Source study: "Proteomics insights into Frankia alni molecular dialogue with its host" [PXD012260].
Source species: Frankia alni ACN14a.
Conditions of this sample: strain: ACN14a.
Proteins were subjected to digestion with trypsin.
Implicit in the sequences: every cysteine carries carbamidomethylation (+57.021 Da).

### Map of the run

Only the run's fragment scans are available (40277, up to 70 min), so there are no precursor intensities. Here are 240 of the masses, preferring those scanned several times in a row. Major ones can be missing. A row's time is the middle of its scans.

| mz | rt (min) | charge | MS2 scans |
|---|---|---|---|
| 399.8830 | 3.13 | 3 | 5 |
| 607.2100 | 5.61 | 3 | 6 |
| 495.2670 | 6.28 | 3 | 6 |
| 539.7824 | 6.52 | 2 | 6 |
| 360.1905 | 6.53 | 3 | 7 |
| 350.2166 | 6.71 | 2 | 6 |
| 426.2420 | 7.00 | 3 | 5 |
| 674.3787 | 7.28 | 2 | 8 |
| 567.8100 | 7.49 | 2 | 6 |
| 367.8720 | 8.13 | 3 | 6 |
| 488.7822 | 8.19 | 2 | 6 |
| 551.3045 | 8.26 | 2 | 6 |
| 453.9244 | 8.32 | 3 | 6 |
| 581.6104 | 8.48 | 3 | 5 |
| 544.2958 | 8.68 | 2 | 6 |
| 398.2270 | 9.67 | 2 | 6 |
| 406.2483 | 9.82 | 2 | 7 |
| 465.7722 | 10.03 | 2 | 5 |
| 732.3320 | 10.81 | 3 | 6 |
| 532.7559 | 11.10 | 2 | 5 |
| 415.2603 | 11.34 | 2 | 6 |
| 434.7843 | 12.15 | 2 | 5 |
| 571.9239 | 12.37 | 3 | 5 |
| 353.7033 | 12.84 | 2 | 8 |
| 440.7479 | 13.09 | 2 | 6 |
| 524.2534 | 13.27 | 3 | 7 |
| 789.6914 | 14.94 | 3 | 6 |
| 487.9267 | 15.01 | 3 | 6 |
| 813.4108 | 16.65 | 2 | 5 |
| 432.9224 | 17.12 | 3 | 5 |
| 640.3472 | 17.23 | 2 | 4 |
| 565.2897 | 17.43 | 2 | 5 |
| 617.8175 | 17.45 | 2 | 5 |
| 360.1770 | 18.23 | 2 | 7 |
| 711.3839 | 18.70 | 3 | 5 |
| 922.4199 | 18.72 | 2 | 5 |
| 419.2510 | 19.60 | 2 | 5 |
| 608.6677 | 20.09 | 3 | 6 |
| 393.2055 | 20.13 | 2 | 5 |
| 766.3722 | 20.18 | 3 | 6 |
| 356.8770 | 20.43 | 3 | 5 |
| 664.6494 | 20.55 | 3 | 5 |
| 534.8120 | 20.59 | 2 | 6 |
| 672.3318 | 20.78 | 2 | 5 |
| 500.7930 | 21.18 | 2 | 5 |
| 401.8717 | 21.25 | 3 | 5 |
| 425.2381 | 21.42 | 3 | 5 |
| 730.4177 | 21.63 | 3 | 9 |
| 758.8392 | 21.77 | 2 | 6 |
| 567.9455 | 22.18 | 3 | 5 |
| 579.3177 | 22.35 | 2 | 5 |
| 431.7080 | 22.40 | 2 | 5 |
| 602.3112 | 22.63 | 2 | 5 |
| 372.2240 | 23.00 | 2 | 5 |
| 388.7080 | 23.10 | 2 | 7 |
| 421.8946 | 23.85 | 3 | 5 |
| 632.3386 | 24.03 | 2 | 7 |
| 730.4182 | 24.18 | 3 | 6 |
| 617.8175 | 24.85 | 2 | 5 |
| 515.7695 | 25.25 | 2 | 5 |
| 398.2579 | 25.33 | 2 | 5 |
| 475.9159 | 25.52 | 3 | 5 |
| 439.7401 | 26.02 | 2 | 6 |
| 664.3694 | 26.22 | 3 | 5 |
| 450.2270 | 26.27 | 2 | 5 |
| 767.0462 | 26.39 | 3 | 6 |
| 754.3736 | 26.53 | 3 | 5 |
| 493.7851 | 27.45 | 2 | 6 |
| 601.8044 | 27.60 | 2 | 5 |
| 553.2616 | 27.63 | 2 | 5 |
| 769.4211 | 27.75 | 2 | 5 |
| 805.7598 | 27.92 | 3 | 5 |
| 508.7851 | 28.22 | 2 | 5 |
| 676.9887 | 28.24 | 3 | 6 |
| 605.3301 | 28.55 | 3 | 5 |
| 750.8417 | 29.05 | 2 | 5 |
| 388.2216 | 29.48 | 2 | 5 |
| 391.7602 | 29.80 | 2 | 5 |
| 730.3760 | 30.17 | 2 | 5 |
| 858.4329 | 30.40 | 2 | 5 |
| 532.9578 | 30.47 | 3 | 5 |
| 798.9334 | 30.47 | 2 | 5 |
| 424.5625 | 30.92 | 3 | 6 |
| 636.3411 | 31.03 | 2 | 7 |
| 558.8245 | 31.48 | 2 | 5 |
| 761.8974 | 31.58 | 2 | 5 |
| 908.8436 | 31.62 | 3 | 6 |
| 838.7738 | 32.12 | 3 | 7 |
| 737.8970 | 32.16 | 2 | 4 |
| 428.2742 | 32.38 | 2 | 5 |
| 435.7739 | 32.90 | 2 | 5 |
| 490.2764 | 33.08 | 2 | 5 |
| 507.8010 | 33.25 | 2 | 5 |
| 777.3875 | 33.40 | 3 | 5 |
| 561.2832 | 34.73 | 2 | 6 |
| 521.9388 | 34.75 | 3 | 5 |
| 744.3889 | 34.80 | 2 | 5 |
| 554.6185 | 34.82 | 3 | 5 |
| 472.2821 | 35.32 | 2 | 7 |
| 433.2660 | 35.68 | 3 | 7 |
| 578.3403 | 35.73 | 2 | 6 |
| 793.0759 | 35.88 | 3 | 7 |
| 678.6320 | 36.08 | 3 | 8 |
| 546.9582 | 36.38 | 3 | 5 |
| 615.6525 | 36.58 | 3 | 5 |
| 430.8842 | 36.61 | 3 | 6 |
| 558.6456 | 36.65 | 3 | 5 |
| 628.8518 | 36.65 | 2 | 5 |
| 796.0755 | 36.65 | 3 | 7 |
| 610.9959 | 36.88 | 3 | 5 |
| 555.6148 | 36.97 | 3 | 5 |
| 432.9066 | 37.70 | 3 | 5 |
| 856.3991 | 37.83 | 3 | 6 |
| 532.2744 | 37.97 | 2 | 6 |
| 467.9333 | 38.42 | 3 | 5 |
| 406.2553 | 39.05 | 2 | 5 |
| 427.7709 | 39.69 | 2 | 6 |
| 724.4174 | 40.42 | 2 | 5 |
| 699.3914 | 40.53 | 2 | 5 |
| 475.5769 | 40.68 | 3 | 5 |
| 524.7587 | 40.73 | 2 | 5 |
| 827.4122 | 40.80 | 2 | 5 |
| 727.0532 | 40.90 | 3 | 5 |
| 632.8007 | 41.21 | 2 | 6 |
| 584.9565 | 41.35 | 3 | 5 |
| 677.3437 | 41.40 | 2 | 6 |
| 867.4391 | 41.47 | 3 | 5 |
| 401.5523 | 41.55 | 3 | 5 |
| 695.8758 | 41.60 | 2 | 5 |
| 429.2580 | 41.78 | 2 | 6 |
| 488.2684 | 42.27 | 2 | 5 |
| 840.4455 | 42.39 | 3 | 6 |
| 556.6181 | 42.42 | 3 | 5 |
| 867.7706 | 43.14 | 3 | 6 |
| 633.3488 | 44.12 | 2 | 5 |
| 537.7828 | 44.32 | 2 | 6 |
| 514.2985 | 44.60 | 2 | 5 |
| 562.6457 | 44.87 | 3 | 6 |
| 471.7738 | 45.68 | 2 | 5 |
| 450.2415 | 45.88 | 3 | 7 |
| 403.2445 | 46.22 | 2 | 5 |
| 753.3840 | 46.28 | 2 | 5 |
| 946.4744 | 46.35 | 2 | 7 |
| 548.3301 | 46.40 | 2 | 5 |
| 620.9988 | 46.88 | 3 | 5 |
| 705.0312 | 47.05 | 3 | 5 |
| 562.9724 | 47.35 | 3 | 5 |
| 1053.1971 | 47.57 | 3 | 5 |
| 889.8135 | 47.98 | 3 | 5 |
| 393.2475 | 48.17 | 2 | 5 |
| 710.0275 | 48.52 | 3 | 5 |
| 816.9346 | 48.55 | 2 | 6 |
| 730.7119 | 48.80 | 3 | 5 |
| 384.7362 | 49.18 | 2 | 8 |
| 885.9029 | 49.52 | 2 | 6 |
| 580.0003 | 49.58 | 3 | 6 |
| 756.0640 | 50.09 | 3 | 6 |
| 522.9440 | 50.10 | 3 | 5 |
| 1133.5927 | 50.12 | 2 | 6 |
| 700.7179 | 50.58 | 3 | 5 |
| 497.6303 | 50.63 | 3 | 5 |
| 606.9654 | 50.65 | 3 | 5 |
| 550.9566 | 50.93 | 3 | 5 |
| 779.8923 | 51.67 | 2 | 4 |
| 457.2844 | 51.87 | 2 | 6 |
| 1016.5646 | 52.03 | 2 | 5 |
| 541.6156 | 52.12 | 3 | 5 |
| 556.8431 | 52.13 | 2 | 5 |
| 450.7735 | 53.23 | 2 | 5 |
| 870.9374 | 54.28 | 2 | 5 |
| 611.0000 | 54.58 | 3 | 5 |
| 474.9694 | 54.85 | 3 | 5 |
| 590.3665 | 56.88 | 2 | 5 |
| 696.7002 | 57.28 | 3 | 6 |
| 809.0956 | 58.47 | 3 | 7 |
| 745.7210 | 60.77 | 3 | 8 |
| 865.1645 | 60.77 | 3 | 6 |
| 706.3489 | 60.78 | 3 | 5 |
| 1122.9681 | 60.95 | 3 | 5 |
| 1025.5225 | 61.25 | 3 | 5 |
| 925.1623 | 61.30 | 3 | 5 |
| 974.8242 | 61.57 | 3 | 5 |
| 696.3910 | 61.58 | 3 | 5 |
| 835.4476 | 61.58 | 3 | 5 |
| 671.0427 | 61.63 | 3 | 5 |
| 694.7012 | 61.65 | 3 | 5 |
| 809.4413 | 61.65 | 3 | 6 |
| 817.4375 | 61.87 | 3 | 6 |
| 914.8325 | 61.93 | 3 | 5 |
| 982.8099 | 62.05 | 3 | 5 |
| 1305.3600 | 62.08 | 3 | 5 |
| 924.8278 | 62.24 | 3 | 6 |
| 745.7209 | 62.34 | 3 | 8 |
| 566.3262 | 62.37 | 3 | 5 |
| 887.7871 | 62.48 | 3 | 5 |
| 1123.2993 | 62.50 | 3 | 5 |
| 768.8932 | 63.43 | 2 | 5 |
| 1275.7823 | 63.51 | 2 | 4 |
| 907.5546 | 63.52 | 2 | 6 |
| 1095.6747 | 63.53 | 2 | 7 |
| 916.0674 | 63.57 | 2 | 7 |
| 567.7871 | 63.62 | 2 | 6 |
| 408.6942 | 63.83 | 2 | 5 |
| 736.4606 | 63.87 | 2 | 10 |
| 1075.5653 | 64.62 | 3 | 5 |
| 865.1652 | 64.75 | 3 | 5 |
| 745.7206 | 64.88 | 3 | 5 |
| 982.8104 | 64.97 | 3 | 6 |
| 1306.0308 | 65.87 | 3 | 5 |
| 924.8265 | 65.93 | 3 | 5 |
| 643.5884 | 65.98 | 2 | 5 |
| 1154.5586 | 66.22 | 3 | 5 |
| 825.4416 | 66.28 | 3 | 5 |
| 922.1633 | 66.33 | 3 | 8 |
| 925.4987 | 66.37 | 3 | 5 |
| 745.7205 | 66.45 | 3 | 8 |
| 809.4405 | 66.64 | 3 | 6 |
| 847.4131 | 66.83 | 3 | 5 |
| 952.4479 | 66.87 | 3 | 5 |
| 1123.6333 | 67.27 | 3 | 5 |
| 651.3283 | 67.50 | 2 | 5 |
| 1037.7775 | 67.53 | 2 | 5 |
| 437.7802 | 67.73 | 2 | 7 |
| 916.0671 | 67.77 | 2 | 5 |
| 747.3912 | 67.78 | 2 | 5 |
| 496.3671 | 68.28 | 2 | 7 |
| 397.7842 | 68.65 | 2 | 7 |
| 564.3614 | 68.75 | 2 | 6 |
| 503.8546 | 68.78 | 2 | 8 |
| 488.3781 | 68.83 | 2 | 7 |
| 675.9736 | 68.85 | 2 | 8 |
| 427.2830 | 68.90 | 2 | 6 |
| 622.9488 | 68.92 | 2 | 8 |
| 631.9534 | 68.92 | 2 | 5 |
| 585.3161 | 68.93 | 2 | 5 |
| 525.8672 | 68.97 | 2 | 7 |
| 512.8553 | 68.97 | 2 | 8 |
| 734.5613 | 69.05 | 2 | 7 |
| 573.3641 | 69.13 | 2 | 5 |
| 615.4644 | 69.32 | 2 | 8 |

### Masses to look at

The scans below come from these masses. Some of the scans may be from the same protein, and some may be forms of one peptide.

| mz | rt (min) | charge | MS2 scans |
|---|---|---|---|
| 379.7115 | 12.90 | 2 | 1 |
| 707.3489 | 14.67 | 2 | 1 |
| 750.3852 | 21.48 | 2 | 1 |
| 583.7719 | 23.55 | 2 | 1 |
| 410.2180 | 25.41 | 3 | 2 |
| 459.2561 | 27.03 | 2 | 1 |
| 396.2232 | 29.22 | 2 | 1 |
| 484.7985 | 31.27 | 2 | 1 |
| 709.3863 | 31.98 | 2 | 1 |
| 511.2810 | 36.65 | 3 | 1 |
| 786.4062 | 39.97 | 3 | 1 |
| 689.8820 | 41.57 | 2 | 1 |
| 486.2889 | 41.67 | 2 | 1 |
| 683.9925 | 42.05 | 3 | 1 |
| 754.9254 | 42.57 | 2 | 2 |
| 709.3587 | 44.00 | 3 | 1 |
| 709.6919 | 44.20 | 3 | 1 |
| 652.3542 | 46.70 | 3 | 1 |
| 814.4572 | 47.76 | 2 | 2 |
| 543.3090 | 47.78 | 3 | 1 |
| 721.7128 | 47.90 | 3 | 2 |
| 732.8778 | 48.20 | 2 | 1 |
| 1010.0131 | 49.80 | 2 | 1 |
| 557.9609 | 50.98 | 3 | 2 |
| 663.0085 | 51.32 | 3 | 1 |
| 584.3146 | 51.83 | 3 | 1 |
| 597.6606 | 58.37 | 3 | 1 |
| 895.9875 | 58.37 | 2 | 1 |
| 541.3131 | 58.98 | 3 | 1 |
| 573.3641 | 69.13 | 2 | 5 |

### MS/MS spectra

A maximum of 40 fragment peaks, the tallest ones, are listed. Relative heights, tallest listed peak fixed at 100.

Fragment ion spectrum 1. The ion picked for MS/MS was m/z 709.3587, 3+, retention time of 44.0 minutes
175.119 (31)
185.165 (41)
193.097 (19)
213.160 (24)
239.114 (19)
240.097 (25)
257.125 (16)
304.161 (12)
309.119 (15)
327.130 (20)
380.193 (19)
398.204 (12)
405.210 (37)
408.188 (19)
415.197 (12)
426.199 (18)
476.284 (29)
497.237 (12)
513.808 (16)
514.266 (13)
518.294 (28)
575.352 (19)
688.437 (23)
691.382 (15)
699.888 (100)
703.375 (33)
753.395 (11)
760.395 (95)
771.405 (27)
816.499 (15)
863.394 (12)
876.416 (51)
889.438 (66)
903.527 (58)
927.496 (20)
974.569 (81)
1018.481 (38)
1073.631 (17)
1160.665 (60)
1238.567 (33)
Ion assignments: none
Assignment: none found

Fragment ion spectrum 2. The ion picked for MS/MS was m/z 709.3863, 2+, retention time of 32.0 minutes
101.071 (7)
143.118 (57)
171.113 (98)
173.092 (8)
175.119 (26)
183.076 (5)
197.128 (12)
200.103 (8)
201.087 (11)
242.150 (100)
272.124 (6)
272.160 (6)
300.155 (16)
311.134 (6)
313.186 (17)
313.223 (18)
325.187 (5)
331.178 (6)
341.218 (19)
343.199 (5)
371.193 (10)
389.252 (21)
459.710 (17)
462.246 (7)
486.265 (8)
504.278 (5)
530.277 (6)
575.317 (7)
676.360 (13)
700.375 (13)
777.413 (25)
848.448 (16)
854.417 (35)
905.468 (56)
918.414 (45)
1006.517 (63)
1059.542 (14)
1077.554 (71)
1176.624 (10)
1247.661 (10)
Ion assignments:
| m/z | ion |
|---|---|
| 175.12 | y1 |
| 389.25 | y3 |
| 504.28 | y4 |
| 575.32 | y5 |
| 676.36 | y6 |
| 777.41 | y7 |
| 848.45 | y8 |
| 905.47 | y9 |
| 1006.52 | y10 |
| 1077.55 | y11 |
| 1176.62 | y12 |
| 1247.66 | y13 |
| 171.11 | b2 |
| 242.15 | b3 |
| 341.22 | b4 |
| 486.27 | y4-18 |
| 1059.54 | y11-18 |
| 530.28 | y11-18^2+ |
| 143.12 | a2 |
| 313.22 | a4 |
| 700.38 | prec-18^2+ |
| 173.09 | internal AT |
| 272.16 | internal VAT |
| 343.20 | internal AVAT |
Assignment: AVAVATGATTADTLR
Estimated confidence: firm
From: Uncharacterized protein (FRAAL2902, Q0RLQ8)
Probably mixed in: VAEAQPPM[+15.9949]DWTR, 2+, precursor 708.83. Ions: b3 300.16, b4 371.19, y3 462.25, y7 918.41

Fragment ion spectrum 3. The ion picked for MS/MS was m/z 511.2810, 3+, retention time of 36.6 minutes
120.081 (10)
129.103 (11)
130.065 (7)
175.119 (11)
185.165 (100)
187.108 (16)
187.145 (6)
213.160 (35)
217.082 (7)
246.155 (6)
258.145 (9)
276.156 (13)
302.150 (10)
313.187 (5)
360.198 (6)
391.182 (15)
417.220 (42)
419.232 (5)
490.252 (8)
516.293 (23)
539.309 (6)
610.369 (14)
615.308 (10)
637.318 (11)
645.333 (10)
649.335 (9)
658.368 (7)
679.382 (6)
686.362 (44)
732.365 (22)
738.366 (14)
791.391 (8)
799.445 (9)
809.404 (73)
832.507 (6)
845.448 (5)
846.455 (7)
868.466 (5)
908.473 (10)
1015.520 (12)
Ion assignments: none
Assignment: no peptide assigned

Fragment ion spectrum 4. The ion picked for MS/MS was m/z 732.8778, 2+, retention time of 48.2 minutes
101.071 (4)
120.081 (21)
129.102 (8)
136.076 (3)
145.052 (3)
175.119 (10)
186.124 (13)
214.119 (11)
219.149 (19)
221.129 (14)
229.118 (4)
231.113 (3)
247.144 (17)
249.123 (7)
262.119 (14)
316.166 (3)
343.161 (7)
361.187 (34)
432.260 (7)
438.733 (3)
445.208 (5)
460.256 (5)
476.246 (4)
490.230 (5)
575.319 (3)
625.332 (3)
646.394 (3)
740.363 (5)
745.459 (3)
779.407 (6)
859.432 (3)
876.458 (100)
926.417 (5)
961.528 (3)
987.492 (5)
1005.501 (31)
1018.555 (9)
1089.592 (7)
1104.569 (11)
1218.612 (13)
Ion assignments:
| m/z | ion |
|---|---|
| 175.12 | y1 |
| 476.25 | y4 |
| 575.32 | y5 |
| 779.41 | y7 |
| 876.46 | y8 |
| 438.73 | y8^2+ |
| 1005.50 | y9 |
| 1104.57 | y10 |
| 1218.61 | y11 |
| 247.14 | b2 |
| 361.19 | b3 |
| 460.26 | b4 |
| 859.43 | y8-17 |
| 987.49 | y9-18 |
| 219.15 | a2 |
| 432.26 | a4 |
| 186.12 | internal NV-28 |
| 214.12 | internal NV |
| 229.12 | internal VE |
| 262.12 | internal FN |
| 343.16 | internal NVE |
| 490.23 | internal FNVE |
| 120.08 | imm F |
Assignment: VFNVEPGFVATER
Estimated confidence: firm
From: Short chain dehydrogenase/reductase (FRAAL3042, Q0RLB9)
Probably mixed in: FTQAGSEVSTLLGR, 2+, precursor 733.39. Ions: b2 249.12, y7 745.46, y9 961.53, y10 1018.56, y11 1089.59

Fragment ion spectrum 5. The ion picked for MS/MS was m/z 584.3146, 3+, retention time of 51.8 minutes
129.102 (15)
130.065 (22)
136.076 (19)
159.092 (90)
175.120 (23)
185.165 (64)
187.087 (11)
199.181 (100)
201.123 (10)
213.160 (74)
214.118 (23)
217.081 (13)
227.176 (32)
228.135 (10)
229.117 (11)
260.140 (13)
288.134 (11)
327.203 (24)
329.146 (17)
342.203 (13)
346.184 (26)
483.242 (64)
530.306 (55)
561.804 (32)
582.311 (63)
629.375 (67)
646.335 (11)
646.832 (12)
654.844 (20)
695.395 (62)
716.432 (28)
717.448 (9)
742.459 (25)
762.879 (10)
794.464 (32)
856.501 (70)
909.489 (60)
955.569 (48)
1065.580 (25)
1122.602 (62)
Ion assignments:
| m/z | ion |
|---|---|
| 175.12 | y1 |
| 346.18 | y3 |
| 483.24 | y4 |
| 582.31 | y5 |
| 695.40 | y6 |
| 794.46 | y7 |
| 909.49 | y8 |
| 1065.58 | y10 |
| 1122.60 | y11 |
| 561.80 | y11^2+ |
| 654.84 | y12^2+ |
| 762.88 | y14^2+ |
| 227.18 | b2 |
| 342.20 | b3 |
| 646.34 | y12-17^2+ |
| 199.18 | a2 |
| 185.17 | internal VI-28 |
| 201.12 | internal LD-28 |
| 213.16 | internal VI |
| 214.12 | internal GGV |
| 217.08 | internal DT |
| 229.12 | internal LD |
| 260.14 | internal TW-28 |
| 288.13 | internal TW |
| 329.15 | internal GGVD |
| 159.09 | imm W |
| 646.83 | y12-17^2+ isotope |
Assignment: ILDTWGGVDVIVHNGR
Estimated confidence: firm
From: Short chain dehydrogenase/reductase (FRAAL3042, Q0RLB9)

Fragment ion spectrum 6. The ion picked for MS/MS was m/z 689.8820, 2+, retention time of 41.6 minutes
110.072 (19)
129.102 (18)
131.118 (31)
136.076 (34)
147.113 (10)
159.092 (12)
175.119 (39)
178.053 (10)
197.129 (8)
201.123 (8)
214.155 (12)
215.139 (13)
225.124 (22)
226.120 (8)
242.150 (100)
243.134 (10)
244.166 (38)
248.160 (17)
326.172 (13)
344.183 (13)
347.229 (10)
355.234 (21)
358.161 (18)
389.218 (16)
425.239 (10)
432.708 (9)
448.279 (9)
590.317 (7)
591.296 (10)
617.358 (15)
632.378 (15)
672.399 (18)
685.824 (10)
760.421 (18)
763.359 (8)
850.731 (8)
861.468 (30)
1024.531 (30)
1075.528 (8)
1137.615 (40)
Ion assignments:
| m/z | ion |
|---|---|
| 147.11 | y1 |
| 244.17 | y2 |
| 760.42 | y8 |
| 861.47 | y9 |
| 1024.53 | y10 |
| 1137.62 | y11 |
| 242.15 | b2 |
| 355.23 | b3 |
| 129.10 | y1-18 |
| 225.12 | b2-17 |
| 214.16 | a2 |
| 136.08 | imm Y |
Assignment: IQLYTSGTTGLPK
Estimated confidence: firm
From: Long-chain-fatty-acid CoA ligase (FRAAL3087, Q0RL74)

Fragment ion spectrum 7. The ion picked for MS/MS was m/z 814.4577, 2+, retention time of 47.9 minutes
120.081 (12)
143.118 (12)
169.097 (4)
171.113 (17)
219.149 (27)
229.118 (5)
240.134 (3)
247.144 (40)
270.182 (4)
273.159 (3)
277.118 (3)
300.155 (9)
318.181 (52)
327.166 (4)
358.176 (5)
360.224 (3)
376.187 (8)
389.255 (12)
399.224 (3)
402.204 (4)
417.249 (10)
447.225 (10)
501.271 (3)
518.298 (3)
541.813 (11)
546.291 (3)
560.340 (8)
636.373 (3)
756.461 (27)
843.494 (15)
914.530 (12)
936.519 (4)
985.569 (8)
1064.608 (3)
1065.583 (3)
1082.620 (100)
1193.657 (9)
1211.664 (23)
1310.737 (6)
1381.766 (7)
Ion assignments:
| m/z | ion |
|---|---|
| 360.22 | y4 |
| 560.34 | y6 |
| 756.46 | y8 |
| 843.49 | y9 |
| 914.53 | y10 |
| 985.57 | y11 |
| 1082.62 | y12 |
| 541.81 | y12^2+ |
| 1211.66 | y13 |
| 1310.74 | y14 |
| 1381.77 | y15 |
| 247.14 | b2 |
| 318.18 | b3 |
| 417.25 | b4 |
| 546.29 | b5 |
| 1064.61 | y12-18 |
| 1193.66 | y13-18 |
| 219.15 | a2 |
| 389.26 | a4 |
| 518.30 | a5 |
| 143.12 | internal VA-28 |
| 169.10 | internal PA |
| 171.11 | internal VA |
| 229.12 | internal VE |
| 240.13 | internal PAA |
| 270.18 | internal VAV |
| 300.16 | internal AVE |
| 327.17 | internal PAAS |
| 399.22 | internal VAVE |
| 120.08 | imm F |
Assignment: FVAVEPAASPVLSGGVK
Estimated confidence: firm
From: Cysteine synthase (cysK, Q0RKG4)

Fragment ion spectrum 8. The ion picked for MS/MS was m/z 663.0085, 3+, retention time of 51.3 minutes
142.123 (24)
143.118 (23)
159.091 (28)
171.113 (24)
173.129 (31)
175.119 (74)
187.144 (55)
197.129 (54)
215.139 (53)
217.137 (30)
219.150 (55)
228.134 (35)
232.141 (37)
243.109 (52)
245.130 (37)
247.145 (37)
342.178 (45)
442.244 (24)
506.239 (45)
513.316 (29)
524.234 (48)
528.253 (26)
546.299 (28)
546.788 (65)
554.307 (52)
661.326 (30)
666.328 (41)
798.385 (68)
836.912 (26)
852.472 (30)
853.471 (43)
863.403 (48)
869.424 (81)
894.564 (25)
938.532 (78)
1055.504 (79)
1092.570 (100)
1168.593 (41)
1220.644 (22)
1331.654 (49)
Ion assignments: none
Assignment: unidentified

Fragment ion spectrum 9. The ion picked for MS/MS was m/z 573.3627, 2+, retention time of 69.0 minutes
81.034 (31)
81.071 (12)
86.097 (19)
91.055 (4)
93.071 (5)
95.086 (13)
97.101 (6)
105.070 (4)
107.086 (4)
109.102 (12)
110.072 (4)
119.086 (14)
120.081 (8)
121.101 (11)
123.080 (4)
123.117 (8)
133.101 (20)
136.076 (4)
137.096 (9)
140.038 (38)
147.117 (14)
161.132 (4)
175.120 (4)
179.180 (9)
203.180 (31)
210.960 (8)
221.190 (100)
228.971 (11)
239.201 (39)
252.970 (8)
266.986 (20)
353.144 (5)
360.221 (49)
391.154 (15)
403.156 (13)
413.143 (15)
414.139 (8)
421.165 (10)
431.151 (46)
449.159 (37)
Ion assignments: none
Assignment: none found

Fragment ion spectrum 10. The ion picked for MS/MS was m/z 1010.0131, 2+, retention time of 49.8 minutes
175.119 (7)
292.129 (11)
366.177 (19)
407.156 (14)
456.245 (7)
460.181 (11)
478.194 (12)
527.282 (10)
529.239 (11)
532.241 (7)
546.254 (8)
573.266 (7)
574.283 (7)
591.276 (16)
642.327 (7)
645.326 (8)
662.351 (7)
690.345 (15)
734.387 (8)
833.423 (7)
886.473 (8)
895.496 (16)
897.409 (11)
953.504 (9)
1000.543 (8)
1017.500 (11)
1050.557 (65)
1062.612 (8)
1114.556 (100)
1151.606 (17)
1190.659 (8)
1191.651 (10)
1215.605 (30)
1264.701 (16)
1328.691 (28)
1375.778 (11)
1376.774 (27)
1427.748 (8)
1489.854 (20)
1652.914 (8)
Ion assignments:
| m/z | ion |
|---|---|
| 734.39 | y8 |
| 1017.50 | y11 |
| 1114.56 | y12 |
| 1215.61 | y13 |
| 1328.69 | y14 |
| 1427.75 | y15 |
| 292.13 | b3 |
| 478.19 | b5 |
| 591.28 | b6 |
| 690.35 | b7 |
| 953.50 | y11-64 |
| 1050.56 | y12-64 |
| 1151.61 | y13-64 |
| 460.18 | b5-18 |
| 573.27 | b6-18 |
| 886.47 | b9-18 |
| 662.35 | a7 |
| 407.16 | internal YGAD |
Assignment: AYGADLVLTPGPEGM[+15.9949]AGAIAK picked at isotope +1
Estimated confidence: good
From: Cysteine synthase (cysK, Q0RKG4)

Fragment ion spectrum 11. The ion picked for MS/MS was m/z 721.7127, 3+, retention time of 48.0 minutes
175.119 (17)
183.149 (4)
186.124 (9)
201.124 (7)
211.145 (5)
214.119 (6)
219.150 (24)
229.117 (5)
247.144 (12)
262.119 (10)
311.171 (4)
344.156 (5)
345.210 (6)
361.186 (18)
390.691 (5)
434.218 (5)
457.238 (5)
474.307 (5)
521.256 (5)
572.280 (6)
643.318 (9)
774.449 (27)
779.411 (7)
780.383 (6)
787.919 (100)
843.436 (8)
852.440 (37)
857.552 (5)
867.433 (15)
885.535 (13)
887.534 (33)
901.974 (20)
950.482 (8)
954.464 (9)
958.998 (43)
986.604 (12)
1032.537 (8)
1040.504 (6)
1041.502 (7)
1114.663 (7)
Compared with scan 4, the neutral mass is about 698.38 Da heavier. The peaks in common include that scan's b2, b3 and y1. Shifted by that mass, divided by the ion's charge: that scan's y8^2+ to 787.92 (y14^2+ here).
Ion assignments:
| m/z | ion |
|---|---|
| 175.12 | y1 |
| 474.31 | y4 |
| 787.92 | y14^2+ |
| 852.44 | y15^2+ |
| 959.00 | y17^2+ |
| 1032.54 | y18^2+ |
| 247.14 | b2 |
| 361.19 | b3 |
| 901.97 | b16^2+ |
| 779.41 | y14-17^2+ |
| 843.44 | y15-18^2+ |
| 950.48 | y17-17^2+ |
| 344.16 | b3-17 |
| 572.28 | b5-17 |
| 219.15 | a2 |
| 186.12 | internal NV-28 |
| 201.12 | internal IS |
| 214.12 | internal NV |
| 229.12 | internal VE |
| 262.12 | internal FN |
Assignment: VFNVEPGFVATERNEISVR
Estimated confidence: good
From: Short chain dehydrogenase/reductase (FRAAL3042, Q0RLB9)

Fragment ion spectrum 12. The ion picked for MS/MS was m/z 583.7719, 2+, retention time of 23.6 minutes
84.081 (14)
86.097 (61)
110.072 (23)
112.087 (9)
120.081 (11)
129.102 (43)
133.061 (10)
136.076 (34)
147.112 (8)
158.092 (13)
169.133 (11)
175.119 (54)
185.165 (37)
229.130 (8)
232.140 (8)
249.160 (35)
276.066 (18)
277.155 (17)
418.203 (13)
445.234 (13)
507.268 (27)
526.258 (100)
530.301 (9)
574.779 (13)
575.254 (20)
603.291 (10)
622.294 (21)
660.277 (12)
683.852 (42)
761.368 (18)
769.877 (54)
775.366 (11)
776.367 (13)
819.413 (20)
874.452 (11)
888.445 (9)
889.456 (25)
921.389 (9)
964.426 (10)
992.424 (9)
Ion assignments:
| m/z | ion |
|---|---|
| 175.12 | y1 |
| 507.27 | y5 |
| 622.29 | y6 |
| 526.26 | y9^2+ |
| 276.07 | b2 |
| 660.28 | b5 |
| 921.39 | b8 |
| 992.42 | b9 |
| 158.09 | y1-17 |
| 229.13 | y2-17 |
| 761.37 | y7-17 |
| 874.45 | y8-17 |
| 964.43 | a9 |
| 575.25 | prec-17^2+ |
| 86.10 | imm L/I |
| 112.09 | imm R-17 |
| 120.08 | imm F |
Assignment: DCLRDGGFAR
Estimated confidence: firm
From: ATP-dependent protease HslVU (ClpYQ), peptidase subunit (FRAAL4482, Q0RHA7)

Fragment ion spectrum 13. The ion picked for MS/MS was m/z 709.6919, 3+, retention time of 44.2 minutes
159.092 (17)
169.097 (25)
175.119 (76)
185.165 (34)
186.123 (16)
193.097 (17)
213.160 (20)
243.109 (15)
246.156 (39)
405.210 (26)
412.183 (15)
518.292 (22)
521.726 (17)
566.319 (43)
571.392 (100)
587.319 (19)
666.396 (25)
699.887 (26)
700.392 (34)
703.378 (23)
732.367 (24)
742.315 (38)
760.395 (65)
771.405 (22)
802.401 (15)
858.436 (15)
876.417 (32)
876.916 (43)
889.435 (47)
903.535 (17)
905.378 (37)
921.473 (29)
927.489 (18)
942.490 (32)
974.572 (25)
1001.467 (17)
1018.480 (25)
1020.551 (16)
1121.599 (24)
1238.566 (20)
Ion assignments:
| m/z | ion |
|---|---|
| 175.12 | y1 |
| 246.16 | y2 |
| 921.47 | y8 |
| 1020.55 | y9 |
| 1121.60 | y10 |
| 858.44 | y16^2+ |
| 942.49 | y18^2+ |
| 243.11 | b3 |
Assignment: GGQPALTADGHTVTFAQLDAR picked at isotope +1
Estimated confidence: good
From: Long-chain-fatty-acid CoA ligase (FRAAL3087, Q0RL74)

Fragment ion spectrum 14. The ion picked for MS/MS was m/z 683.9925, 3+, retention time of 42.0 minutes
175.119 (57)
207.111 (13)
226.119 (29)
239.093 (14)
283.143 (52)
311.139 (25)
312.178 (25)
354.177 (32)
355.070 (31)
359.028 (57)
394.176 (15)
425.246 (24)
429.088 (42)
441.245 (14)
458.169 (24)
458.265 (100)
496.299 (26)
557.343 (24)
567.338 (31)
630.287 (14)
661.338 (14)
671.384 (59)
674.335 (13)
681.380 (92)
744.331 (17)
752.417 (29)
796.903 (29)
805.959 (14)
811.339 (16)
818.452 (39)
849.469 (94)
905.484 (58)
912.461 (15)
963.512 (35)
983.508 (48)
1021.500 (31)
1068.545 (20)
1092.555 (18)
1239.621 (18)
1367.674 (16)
Ion assignments:
| m/z | ion |
|---|---|
| 175.12 | y1 |
| 312.18 | y2 |
| 496.30 | y4 |
| 567.34 | y5 |
| 681.38 | y6 |
| 752.42 | y7 |
| 849.47 | y8 |
| 963.51 | y9 |
| 1092.56 | y10 |
| 1239.62 | y11 |
| 1367.67 | y12 |
| 796.90 | y14^2+ |
| 311.14 | b2 |
| 811.34 | b6 |
| 394.18 | b3-64 |
| 283.14 | a2 |
| 226.12 | internal PQ |
| 354.18 | internal PQQ |
| 630.29 | internal PQQFE |
| 744.33 | internal PQQFEN |
Assignment: YFM[+15.9949]PQQFENPANAAIHR
Estimated confidence: firm
From: Cysteine synthase (cysK, Q0RKG4)
Probably mixed in: LGQPHAGPPGAYSFNVPSVR, 3+, precursor 684.36. Ions: y5 557.34, b7 661.34, y6 671.38, y7 818.45, y8 905.48, b11 983.51, y9 1068.55

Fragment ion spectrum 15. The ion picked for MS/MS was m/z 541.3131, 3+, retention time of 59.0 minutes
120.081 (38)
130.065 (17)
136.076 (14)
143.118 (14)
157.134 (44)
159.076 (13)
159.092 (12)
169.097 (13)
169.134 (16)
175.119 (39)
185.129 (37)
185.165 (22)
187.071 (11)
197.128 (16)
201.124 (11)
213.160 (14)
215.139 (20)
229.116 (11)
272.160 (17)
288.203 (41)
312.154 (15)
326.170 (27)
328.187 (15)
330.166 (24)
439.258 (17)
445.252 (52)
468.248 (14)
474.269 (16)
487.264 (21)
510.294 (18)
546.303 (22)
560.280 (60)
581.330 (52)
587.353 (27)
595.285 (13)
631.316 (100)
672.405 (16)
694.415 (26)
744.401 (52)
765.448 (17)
Ion assignments:
| m/z | ion |
|---|---|
| 175.12 | y1 |
| 445.25 | y4 |
| 560.28 | y5 |
| 631.32 | y6 |
| 744.40 | y7 |
| 185.13 | b2 |
| 510.29 | b5 |
| 694.42 | b7 |
| 765.45 | b8 |
| 157.13 | a2 |
| 159.08 | internal AD-28 |
| 169.10 | internal AP |
| 169.13 | internal PV-28 |
| 187.07 | internal AD |
| 197.13 | internal PV |
| 326.17 | internal PVE |
| 439.26 | internal PVEI |
| 581.33 | internal PVEIAA |
Assignment: LAPVEIAAIIADAQAR
Estimated confidence: firm
From: Long-chain-fatty-acid CoA ligase (FRAAL3087, Q0RL74)

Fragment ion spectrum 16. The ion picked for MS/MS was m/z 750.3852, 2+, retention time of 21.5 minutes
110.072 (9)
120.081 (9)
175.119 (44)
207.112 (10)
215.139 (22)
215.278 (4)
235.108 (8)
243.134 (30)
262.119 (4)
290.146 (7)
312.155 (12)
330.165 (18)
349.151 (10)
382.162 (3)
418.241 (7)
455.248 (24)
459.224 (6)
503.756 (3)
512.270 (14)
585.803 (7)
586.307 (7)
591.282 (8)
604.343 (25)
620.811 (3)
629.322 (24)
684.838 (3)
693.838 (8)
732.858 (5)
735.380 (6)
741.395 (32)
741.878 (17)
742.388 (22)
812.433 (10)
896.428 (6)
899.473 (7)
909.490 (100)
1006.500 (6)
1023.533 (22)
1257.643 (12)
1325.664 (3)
Ion assignments:
| m/z | ion |
|---|---|
| 175.12 | y1 |
| 290.15 | y2 |
| 418.24 | y3 |
| 604.34 | y5 |
| 741.40 | y6 |
| 812.43 | y7 |
| 909.49 | y8 |
| 455.25 | y8^2+ |
| 1023.53 | y9 |
| 512.27 | y9^2+ |
| 585.80 | y10^2+ |
| 1257.64 | y11 |
| 629.32 | y11^2+ |
| 693.84 | y12^2+ |
| 243.13 | b2 |
| 330.17 | b3 |
| 591.28 | b5 |
| 896.43 | b8 |
| 1325.66 | b12 |
| 1006.50 | y9-17 |
| 503.76 | y9-17^2+ |
| 620.81 | y11-17^2+ |
| 684.84 | y12-18^2+ |
| 312.16 | b3-18 |
| 459.22 | b4-18 |
| 215.14 | a2 |
| 741.88 | prec-17^2+ |
| 207.11 | internal SF-28 |
| 235.11 | internal SF |
| 262.12 | internal FN |
| 349.15 | internal SFN |
| 110.07 | imm H |
| 120.08 | imm F |
| 586.31 | y10^2+ isotope |
Assignment: LESFNPAHSVKDR
Estimated confidence: firm
From: Cysteine synthase (cysK, Q0RKG4)

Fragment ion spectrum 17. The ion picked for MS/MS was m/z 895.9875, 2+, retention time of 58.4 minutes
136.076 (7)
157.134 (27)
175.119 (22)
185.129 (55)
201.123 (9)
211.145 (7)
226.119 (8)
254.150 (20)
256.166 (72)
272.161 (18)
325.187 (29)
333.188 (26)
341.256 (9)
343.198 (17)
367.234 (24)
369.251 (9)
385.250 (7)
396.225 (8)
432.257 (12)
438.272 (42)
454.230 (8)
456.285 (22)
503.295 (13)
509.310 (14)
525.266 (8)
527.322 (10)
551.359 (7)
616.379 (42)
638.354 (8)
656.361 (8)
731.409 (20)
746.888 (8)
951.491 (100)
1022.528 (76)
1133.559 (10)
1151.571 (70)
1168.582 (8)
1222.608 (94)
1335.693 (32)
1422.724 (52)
Ion assignments:
| m/z | ion |
|---|---|
| 175.12 | y1 |
| 333.19 | y3 |
| 432.26 | y4 |
| 503.30 | y5 |
| 616.38 | y6 |
| 731.41 | y7 |
| 951.49 | y9 |
| 1022.53 | y10 |
| 1151.57 | y11 |
| 1222.61 | y12 |
| 1335.69 | y13 |
| 1422.72 | y14 |
| 185.13 | b2 |
| 256.17 | b3 |
| 369.25 | b4 |
| 456.29 | b5 |
| 1133.56 | y11-18 |
| 438.27 | b5-18 |
| 551.36 | b6-18 |
| 157.13 | a2 |
| 341.26 | a4 |
| 201.12 | internal LS |
| 254.15 | internal ALS-18 |
| 272.16 | internal ALS |
| 136.08 | imm Y |
Assignment: AIALSLAEAGYDLAVSAR
Estimated confidence: firm
From: Short chain dehydrogenase/reductase (FRAAL3042, Q0RLB9)

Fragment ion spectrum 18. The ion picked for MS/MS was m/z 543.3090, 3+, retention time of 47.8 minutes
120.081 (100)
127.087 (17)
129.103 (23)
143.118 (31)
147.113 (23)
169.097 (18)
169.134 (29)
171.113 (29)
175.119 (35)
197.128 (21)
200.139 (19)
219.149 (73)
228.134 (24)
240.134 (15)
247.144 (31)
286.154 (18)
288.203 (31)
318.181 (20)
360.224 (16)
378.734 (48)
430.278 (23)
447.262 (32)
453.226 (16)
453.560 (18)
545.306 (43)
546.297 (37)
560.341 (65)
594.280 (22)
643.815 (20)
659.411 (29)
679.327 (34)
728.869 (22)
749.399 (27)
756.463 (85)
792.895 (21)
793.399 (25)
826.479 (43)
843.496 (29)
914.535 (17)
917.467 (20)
Same neutral mass as scan 7, at another charge and at about the same time. Shared peaks include that scan's b2, b3, b5, y4, y6, y8, y9 and y10.
Ion assignments:
| m/z | ion |
|---|---|
| 147.11 | y1 |
| 360.22 | y4 |
| 447.26 | y5 |
| 560.34 | y6 |
| 659.41 | y7 |
| 756.46 | y8 |
| 378.73 | y8^2+ |
| 843.50 | y9 |
| 914.54 | y10 |
| 247.14 | b2 |
| 318.18 | b3 |
| 546.30 | b5 |
| 129.10 | y1-18 |
| 826.48 | y9-17 |
| 219.15 | a2 |
| 143.12 | internal VA-28 |
| 169.10 | internal PA |
| 169.13 | internal PV-28 |
| 171.11 | internal VA |
| 197.13 | internal PV |
| 240.13 | internal PAA |
| 120.08 | imm F |
Assignment: FVAVEPAASPVLSGGVK
Estimated confidence: firm
From: Cysteine synthase (cysK, Q0RKG4)

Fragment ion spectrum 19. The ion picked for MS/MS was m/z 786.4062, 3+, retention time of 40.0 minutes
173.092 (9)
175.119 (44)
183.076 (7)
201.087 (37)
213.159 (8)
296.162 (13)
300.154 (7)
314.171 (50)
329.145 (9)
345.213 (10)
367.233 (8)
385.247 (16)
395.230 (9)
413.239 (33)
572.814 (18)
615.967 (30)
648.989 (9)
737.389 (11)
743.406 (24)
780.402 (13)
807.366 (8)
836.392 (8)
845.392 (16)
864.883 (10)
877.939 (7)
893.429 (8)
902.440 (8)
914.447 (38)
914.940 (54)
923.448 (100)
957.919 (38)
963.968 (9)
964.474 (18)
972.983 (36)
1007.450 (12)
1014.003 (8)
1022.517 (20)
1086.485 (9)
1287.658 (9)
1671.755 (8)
Ion assignments:
| m/z | ion |
|---|---|
| 175.12 | y1 |
| 572.81 | y10^2+ |
| 737.39 | y13^2+ |
| 923.45 | y16^2+ |
| 972.98 | y17^2+ |
| 1022.52 | y18^2+ |
| 201.09 | b2 |
| 314.17 | b3 |
| 413.24 | b4 |
| 914.45 | y16-18^2+ |
| 914.94 | y16-17^2+ |
| 963.97 | y17-18^2+ |
| 964.47 | y17-17^2+ |
| 183.08 | b2-18 |
| 296.16 | b3-18 |
| 395.23 | b4-18 |
| 173.09 | a2 |
| 385.25 | a4 |
| 780.40 | prec-18^3+ |
| 213.16 | internal LV |
| 300.15 | internal VEA |
Assignment: EALVVPCDLTDRESVEAAARR
Estimated confidence: good
From: Short chain dehydrogenase/reductase (FRAAL3042, Q0RLB9)

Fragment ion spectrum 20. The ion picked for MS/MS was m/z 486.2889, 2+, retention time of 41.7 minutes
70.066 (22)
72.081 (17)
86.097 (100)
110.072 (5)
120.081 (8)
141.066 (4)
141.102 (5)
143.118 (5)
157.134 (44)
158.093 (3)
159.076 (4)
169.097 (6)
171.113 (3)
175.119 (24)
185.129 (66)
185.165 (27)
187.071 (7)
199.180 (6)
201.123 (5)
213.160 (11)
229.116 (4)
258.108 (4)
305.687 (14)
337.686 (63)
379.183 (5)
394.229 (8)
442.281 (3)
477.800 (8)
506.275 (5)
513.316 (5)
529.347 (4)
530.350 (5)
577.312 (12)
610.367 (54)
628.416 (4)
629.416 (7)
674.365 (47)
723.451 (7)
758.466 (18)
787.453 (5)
Ion assignments:
| m/z | ion |
|---|---|
| 175.12 | y1 |
| 506.28 | y4 |
| 577.31 | y5 |
| 674.37 | y6 |
| 337.69 | y6^2+ |
| 787.45 | y7 |
| 394.23 | y7^2+ |
| 185.13 | b2 |
| 158.09 | y1-17 |
| 442.28 | y4-64 |
| 513.32 | y5-64 |
| 610.37 | y6-64 |
| 305.69 | y6-64^2+ |
| 723.45 | y7-64 |
| 157.13 | a2 |
| 141.10 | internal PA-28 |
| 169.10 | internal PA |
| 70.07 | imm P |
| 86.10 | imm L/I |
Assignment: ALLPAM[+15.9949]LAR
Estimated confidence: firm
From: Short chain dehydrogenase/reductase (FRAAL3042, Q0RLB9)

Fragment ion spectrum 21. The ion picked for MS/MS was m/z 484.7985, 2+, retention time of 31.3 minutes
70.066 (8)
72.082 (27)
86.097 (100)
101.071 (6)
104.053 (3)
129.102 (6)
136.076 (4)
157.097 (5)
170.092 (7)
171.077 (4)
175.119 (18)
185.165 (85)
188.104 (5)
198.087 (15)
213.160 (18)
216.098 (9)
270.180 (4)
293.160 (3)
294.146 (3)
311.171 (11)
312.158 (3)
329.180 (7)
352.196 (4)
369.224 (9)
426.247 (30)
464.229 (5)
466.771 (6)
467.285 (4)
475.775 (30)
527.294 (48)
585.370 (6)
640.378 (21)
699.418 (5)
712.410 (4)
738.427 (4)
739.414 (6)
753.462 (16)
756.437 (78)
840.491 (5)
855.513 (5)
Ion assignments:
| m/z | ion |
|---|---|
| 175.12 | y1 |
| 585.37 | y5 |
| 699.42 | y6 |
| 756.44 | y7 |
| 855.51 | y8 |
| 213.16 | b2 |
| 270.18 | b3 |
| 738.43 | y7-18 |
| 739.41 | y7-17 |
| 185.17 | a2 |
| 129.10 | internal VG-28 |
| 157.10 | internal VG |
| 70.07 | imm P |
| 72.08 | imm V |
| 86.10 | imm L/I |
Assignment: LVGNTPLVR
Estimated confidence: firm
From: Cysteine synthase (cysK, Q0RKG4)
Probably mixed in: QSLLTGPPR, 2+, precursor 484.78. Ions: b2 216.10, b3 329.18, y3 369.22, y4 426.25, y5 527.29, y6 640.38, y7 753.46, y8 840.49

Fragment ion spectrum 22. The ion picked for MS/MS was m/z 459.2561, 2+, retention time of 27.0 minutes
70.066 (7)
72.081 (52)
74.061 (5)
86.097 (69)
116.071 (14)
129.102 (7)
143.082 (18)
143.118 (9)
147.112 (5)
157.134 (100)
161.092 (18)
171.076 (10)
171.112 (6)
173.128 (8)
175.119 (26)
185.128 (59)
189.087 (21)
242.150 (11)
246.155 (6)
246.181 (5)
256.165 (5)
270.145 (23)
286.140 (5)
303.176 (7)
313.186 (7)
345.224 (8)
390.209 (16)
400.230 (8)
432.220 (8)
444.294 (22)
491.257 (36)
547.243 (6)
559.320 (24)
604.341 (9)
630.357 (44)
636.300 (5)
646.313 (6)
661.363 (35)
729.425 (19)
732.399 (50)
Ion assignments:
| m/z | ion |
|---|---|
| 175.12 | y1 |
| 246.16 | y2 |
| 345.22 | y3 |
| 444.29 | y4 |
| 559.32 | y5 |
| 630.36 | y6 |
| 729.43 | y7 |
| 189.09 | b2 |
| 171.08 | b2-18 |
| 270.15 | b3-18 |
| 161.09 | a2 |
| 286.14 | internal VAD |
| 72.08 | imm V |
| 74.06 | imm T |
Assignment: STVADVVAR
Estimated confidence: firm
From: Transcriptional regulator (FRAAL0711, Q0RSS5)

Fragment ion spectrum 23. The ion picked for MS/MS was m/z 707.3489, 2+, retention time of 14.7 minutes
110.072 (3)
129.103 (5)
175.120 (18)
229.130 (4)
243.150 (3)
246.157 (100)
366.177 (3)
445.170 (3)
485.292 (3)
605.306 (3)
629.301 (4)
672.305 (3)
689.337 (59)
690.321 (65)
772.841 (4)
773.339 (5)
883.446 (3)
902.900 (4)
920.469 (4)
Ion assignments: none
Assignment: no confident match

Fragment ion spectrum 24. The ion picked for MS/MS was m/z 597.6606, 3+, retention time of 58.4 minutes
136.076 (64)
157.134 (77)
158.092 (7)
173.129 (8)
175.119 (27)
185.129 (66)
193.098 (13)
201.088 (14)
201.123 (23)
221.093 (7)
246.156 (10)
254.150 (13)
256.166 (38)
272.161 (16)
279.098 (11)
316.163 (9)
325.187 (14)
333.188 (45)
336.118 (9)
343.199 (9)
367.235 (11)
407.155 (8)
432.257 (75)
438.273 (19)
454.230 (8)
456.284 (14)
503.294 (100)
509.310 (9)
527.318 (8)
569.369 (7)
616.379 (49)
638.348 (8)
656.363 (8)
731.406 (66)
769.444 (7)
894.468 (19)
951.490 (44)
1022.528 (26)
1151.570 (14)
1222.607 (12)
Same neutral mass as scan 17, at another charge and at about the same time. Recurring here: that scan's y4, y5, y6, y7, y9, y10, y11 and y12.
Ion assignments:
| m/z | ion |
|---|---|
| 175.12 | y1 |
| 246.16 | y2 |
| 333.19 | y3 |
| 432.26 | y4 |
| 503.29 | y5 |
| 616.38 | y6 |
| 731.41 | y7 |
| 894.47 | y8 |
| 951.49 | y9 |
| 1022.53 | y10 |
| 1151.57 | y11 |
| 1222.61 | y12 |
| 185.13 | b2 |
| 256.17 | b3 |
| 456.28 | b5 |
| 569.37 | b6 |
| 769.44 | b8 |
| 158.09 | y1-17 |
| 316.16 | y3-17 |
| 438.27 | b5-18 |
| 157.13 | a2 |
| 173.13 | internal LS-28 |
| 193.10 | internal GY-28 |
| 201.09 | internal AE |
| 201.12 | internal LS |
| 221.09 | internal GY |
| 254.15 | internal ALS-18 |
| 272.16 | internal ALS |
| 279.10 | internal YD |
| 336.12 | internal GYD |
| 407.16 | internal AGYD |
| 136.08 | imm Y |
Assignment: AIALSLAEAGYDLAVSAR
Estimated confidence: good
From: Short chain dehydrogenase/reductase (FRAAL3042, Q0RLB9)

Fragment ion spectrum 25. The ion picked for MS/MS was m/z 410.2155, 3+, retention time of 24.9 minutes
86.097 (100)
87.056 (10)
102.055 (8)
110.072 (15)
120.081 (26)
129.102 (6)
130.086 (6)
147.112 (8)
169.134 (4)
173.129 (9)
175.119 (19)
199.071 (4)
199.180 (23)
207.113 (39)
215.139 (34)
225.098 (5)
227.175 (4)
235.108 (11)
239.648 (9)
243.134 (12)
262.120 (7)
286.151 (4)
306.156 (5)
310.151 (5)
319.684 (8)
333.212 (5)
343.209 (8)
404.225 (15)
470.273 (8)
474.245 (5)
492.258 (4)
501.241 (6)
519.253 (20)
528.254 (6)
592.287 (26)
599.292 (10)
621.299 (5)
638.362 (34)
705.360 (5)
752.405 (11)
Relative to scan 16, this peptide measures about 271.13 Da lighter. Shared peaks include scan 16's b2. Moved by the same mass, divided by the ion's charge: that scan's y3 to 147.11 (y1 here), y5 to 333.21 (y3 here), y6 to 470.27 (y4 here), y8 to 638.36 (y6 here), y8^2+ to 319.68 (y6^2+ here).
Ion assignments:
| m/z | ion |
|---|---|
| 147.11 | y1 |
| 333.21 | y3 |
| 470.27 | y4 |
| 638.36 | y6 |
| 319.68 | y6^2+ |
| 752.41 | y7 |
| 243.13 | b2 |
| 129.10 | y1-18 |
| 130.09 | y1-17 |
| 215.14 | a2 |
| 207.11 | internal SF-28 |
| 225.10 | internal HS |
| 235.11 | internal SF |
| 262.12 | internal FN |
| 306.16 | internal PAH |
| 492.26 | internal PAHSV |
| 86.10 | imm L/I |
| 87.06 | imm N |
| 102.06 | imm E |
| 110.07 | imm H |
| 120.08 | imm F |
Assignment: LESFNPAHSVK
Estimated confidence: firm
From: Cysteine synthase (cysK, Q0RKG4)
Probably mixed in: TAHFAALDTQR, 3+, precursor 410.88. Ions: y1 175.12, b3 310.15, y3 404.23, y4 519.25, b5 528.25, b6 599.29

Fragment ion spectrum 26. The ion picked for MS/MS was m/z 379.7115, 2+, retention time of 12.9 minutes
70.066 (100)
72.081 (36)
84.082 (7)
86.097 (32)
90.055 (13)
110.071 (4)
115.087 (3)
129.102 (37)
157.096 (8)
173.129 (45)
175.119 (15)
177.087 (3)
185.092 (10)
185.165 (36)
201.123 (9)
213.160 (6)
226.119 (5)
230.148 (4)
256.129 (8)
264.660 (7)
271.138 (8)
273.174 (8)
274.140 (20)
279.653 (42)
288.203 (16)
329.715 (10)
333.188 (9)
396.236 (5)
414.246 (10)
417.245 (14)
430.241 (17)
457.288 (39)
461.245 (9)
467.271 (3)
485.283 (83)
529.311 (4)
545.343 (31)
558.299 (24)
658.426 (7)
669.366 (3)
Ion assignments:
| m/z | ion |
|---|---|
| 90.06 | y1 |
| 177.09 | y2 |
| 274.14 | y3 |
| 414.25 | b4 |
| 485.28 | b5 |
| 669.37 | b7 |
| 256.13 | y3-18 |
| 396.24 | b4-18 |
| 467.27 | b5-18 |
| 457.29 | a5 |
| 70.07 | imm P |
| 72.08 | imm V |
Assignment: RAVSAPSA
Estimated confidence: firm
From: FMN reductase (Sulfate starvation-induced protein 4) (SSI4) (FRAAL0777, Q0RSL3)

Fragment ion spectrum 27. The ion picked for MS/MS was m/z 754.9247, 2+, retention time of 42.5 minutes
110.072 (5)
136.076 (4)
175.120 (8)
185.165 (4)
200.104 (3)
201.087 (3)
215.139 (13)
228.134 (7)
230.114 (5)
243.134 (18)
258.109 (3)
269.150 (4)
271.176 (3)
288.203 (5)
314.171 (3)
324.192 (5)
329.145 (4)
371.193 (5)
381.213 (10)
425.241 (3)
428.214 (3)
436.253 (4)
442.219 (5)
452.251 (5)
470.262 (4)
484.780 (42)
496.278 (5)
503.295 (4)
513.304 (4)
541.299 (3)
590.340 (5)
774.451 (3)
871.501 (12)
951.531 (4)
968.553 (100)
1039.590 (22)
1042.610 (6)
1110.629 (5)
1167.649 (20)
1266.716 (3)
Ion assignments:
| m/z | ion |
|---|---|
| 175.12 | y1 |
| 503.30 | y5 |
| 774.45 | y8 |
| 871.50 | y9 |
| 436.25 | y9^2+ |
| 968.55 | y10 |
| 484.78 | y10^2+ |
| 1039.59 | y11 |
| 1110.63 | y12 |
| 1167.65 | y13 |
| 1266.72 | y14 |
| 243.13 | b2 |
| 470.26 | b5 |
| 541.30 | b6 |
| 951.53 | y10-17 |
| 324.19 | b3-18 |
| 381.21 | b4-18 |
| 452.25 | b5-18 |
| 215.14 | a2 |
| 513.30 | a6 |
| 200.10 | internal GAA |
| 228.13 | internal VGA |
| 230.11 | internal GAT |
Assignment: ELVGAAPPSAIGATVR
Estimated confidence: firm
From: Short chain dehydrogenase/reductase (FRAAL3042, Q0RLB9)

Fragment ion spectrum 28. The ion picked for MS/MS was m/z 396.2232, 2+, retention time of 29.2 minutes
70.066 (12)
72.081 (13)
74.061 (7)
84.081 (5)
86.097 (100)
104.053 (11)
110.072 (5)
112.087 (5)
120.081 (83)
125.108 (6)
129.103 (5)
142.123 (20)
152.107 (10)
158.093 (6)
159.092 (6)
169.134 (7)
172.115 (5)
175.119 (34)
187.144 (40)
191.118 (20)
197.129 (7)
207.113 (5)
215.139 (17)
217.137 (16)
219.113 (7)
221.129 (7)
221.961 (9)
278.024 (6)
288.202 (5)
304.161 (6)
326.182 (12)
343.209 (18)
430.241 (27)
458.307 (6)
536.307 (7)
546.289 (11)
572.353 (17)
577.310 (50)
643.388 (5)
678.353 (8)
Ion assignments:
| m/z | ion |
|---|---|
| 175.12 | y1 |
| 343.21 | y3 |
| 430.24 | y4 |
| 577.31 | y5 |
| 678.35 | y6 |
| 215.14 | b2 |
| 546.29 | b5 |
| 158.09 | y1-17 |
| 326.18 | y3-17 |
| 207.11 | y4-17^2+ |
| 197.13 | b2-18 |
| 187.14 | a2 |
| 70.07 | imm P |
| 74.06 | imm T |
| 86.10 | imm L/I |
| 112.09 | imm R-17 |
| 120.08 | imm F |
Assignment: LTFSPAR
Estimated confidence: firm
From: Uncharacterized protein (FRAAL2902, Q0RLQ8)

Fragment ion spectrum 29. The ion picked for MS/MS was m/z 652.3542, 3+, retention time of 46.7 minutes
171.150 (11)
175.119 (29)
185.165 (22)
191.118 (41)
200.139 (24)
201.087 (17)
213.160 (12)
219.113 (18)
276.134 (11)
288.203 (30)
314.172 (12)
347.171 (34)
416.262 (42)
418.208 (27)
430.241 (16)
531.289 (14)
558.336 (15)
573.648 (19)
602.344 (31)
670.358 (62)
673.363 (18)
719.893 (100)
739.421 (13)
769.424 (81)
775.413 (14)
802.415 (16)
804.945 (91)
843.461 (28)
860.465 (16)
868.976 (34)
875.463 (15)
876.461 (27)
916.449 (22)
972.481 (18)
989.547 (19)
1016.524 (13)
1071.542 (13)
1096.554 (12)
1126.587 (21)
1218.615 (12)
Ion assignments:
| m/z | ion |
|---|---|
| 175.12 | y1 |
| 416.26 | y4 |
| 531.29 | y5 |
| 843.46 | y8 |
| 1126.59 | y11 |
| 670.36 | y13^2+ |
| 719.89 | y14^2+ |
| 769.42 | y15^2+ |
| 804.95 | y16^2+ |
| 868.98 | y17^2+ |
| 219.11 | b2 |
| 347.17 | b3 |
| 418.21 | b4 |
| 673.36 | b7 |
| 860.47 | y17-17^2+ |
| 191.12 | a2 |
| 276.13 | internal FQ |
Assignment: AFQAVVGRPADQIADLAGR
Estimated confidence: firm
From: Uncharacterized protein (FRAAL2902, Q0RLQ8)

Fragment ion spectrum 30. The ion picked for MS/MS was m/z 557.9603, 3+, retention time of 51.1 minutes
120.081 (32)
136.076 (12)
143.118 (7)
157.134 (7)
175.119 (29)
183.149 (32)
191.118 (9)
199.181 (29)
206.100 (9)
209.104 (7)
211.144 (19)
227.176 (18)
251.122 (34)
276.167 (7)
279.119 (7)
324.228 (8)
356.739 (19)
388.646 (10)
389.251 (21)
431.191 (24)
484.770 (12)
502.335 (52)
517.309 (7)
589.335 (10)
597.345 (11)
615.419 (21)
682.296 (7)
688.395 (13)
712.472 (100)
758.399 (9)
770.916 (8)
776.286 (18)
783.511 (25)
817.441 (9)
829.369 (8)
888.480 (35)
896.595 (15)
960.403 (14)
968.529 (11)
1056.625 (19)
Ion assignments:
| m/z | ion |
|---|---|
| 175.12 | y1 |
| 276.17 | y2 |
| 389.25 | y3 |
| 502.34 | y4 |
| 615.42 | y5 |
| 712.47 | y6 |
| 356.74 | y6^2+ |
| 783.51 | y7 |
| 896.60 | y8 |
| 1056.63 | y9 |
| 597.35 | y10^2+ |
| 770.92 | y13^2+ |
| 279.12 | b2 |
| 776.29 | b6 |
| 388.65 | b6^2+ |
| 960.40 | b8 |
| 251.12 | a2 |
| 183.15 | internal PI-28 |
| 199.18 | internal II-28 |
| 209.10 | internal AH |
| 211.14 | internal PI |
| 227.18 | internal II |
| 324.23 | internal PII |
| 120.08 | imm F |
Assignment: MFEAHCIAPIILTR
Estimated confidence: firm
From: Short chain dehydrogenase/reductase (FRAAL3042, Q0RLB9)

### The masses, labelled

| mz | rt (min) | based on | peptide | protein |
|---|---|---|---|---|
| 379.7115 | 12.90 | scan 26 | RAVSAPSA | FMN reductase (Sulfate starvation-induced protein 4) (SSI4) (Q0RSL3) |
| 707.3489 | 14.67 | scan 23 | unlabelled | - |
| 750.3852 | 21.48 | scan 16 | LESFNPAHSVKDR | cysK |
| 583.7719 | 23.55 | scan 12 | DCLRDGGFAR | ATP-dependent protease HslVU (ClpYQ), peptidase subunit (Q0RHA7) |
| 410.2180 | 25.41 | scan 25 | LESFNPAHSVK | cysK |
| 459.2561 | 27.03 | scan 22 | STVADVVAR | Transcriptional regulator (Q0RSS5) |
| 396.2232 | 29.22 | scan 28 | LTFSPAR | Uncharacterized protein (Q0RLQ8) |
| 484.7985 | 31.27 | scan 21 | LVGNTPLVR | cysK |
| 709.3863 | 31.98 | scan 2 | AVAVATGATTADTLR | Uncharacterized protein (Q0RLQ8) |
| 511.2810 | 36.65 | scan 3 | unlabelled | - |
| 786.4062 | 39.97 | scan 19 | EALVVPCDLTDRESVEAAARR | Short chain dehydrogenase/reductase (Q0RLB9) |
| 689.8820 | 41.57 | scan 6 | IQLYTSGTTGLPK | Long-chain-fatty-acid CoA ligase (Q0RL74) |
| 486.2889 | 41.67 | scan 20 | ALLPAM[+15.9949]LAR | Short chain dehydrogenase/reductase (Q0RLB9) |
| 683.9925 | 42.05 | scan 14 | YFM[+15.9949]PQQFENPANAAIHR | cysK |
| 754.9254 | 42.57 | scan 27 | ELVGAAPPSAIGATVR | Short chain dehydrogenase/reductase (Q0RLB9) |
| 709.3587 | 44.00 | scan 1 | unlabelled | - |
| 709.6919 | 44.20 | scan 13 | GGQPALTADGHTVTFAQLDAR picked at isotope +1 | Long-chain-fatty-acid CoA ligase (Q0RL74) |
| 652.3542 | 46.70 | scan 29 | AFQAVVGRPADQIADLAGR | Uncharacterized protein (Q0RLQ8) |
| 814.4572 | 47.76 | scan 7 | FVAVEPAASPVLSGGVK | cysK |
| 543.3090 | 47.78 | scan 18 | FVAVEPAASPVLSGGVK | cysK |
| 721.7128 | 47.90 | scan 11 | VFNVEPGFVATERNEISVR | Short chain dehydrogenase/reductase (Q0RLB9) |
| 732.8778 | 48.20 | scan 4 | VFNVEPGFVATER | Short chain dehydrogenase/reductase (Q0RLB9) |
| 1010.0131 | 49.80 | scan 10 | AYGADLVLTPGPEGM[+15.9949]AGAIAK picked at isotope +1 | cysK |
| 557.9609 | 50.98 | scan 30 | MFEAHCIAPIILTR | Short chain dehydrogenase/reductase (Q0RLB9) |
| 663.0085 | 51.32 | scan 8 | unlabelled | - |
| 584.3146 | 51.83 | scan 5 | ILDTWGGVDVIVHNGR | Short chain dehydrogenase/reductase (Q0RLB9) |
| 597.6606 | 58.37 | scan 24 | AIALSLAEAGYDLAVSAR | Short chain dehydrogenase/reductase (Q0RLB9) |
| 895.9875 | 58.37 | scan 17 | AIALSLAEAGYDLAVSAR | Short chain dehydrogenase/reductase (Q0RLB9) |
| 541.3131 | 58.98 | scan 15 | LAPVEIAAIIADAQAR | Long-chain-fatty-acid CoA ligase (Q0RL74) |
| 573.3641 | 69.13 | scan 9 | unlabelled | - |

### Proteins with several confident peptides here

- Scans 2, 28 and 29: 3 peptides of Uncharacterized protein (FRAAL2902, Q0RLQ8). These scans cover residues 30-48, 167-173 and 194-208 of its 241 residues.
- Scans 4, 5, 11, 17, 19, 20, 24, 27 and 30: 8 peptides of Short chain dehydrogenase/reductase (FRAAL3042, Q0RLB9). These scans cover residues 27-44, 83-119, 140-162, 217-235 and 240-255 of its 286 residues.
- Scans 6, 13 and 15: 3 peptides of Long-chain-fatty-acid CoA ligase (FRAAL3087, Q0RL74). These scans cover residues 18-38, 88-103 and 175-187 of its 566 residues.
- Scans 7, 10, 14, 16, 18, 21 and 25: 6 peptides of Cysteine synthase (cysK, Q0RKG4). These scans cover residues 10-18, 34-46, 108-128, 139-155 and 199-215 of its 310 residues.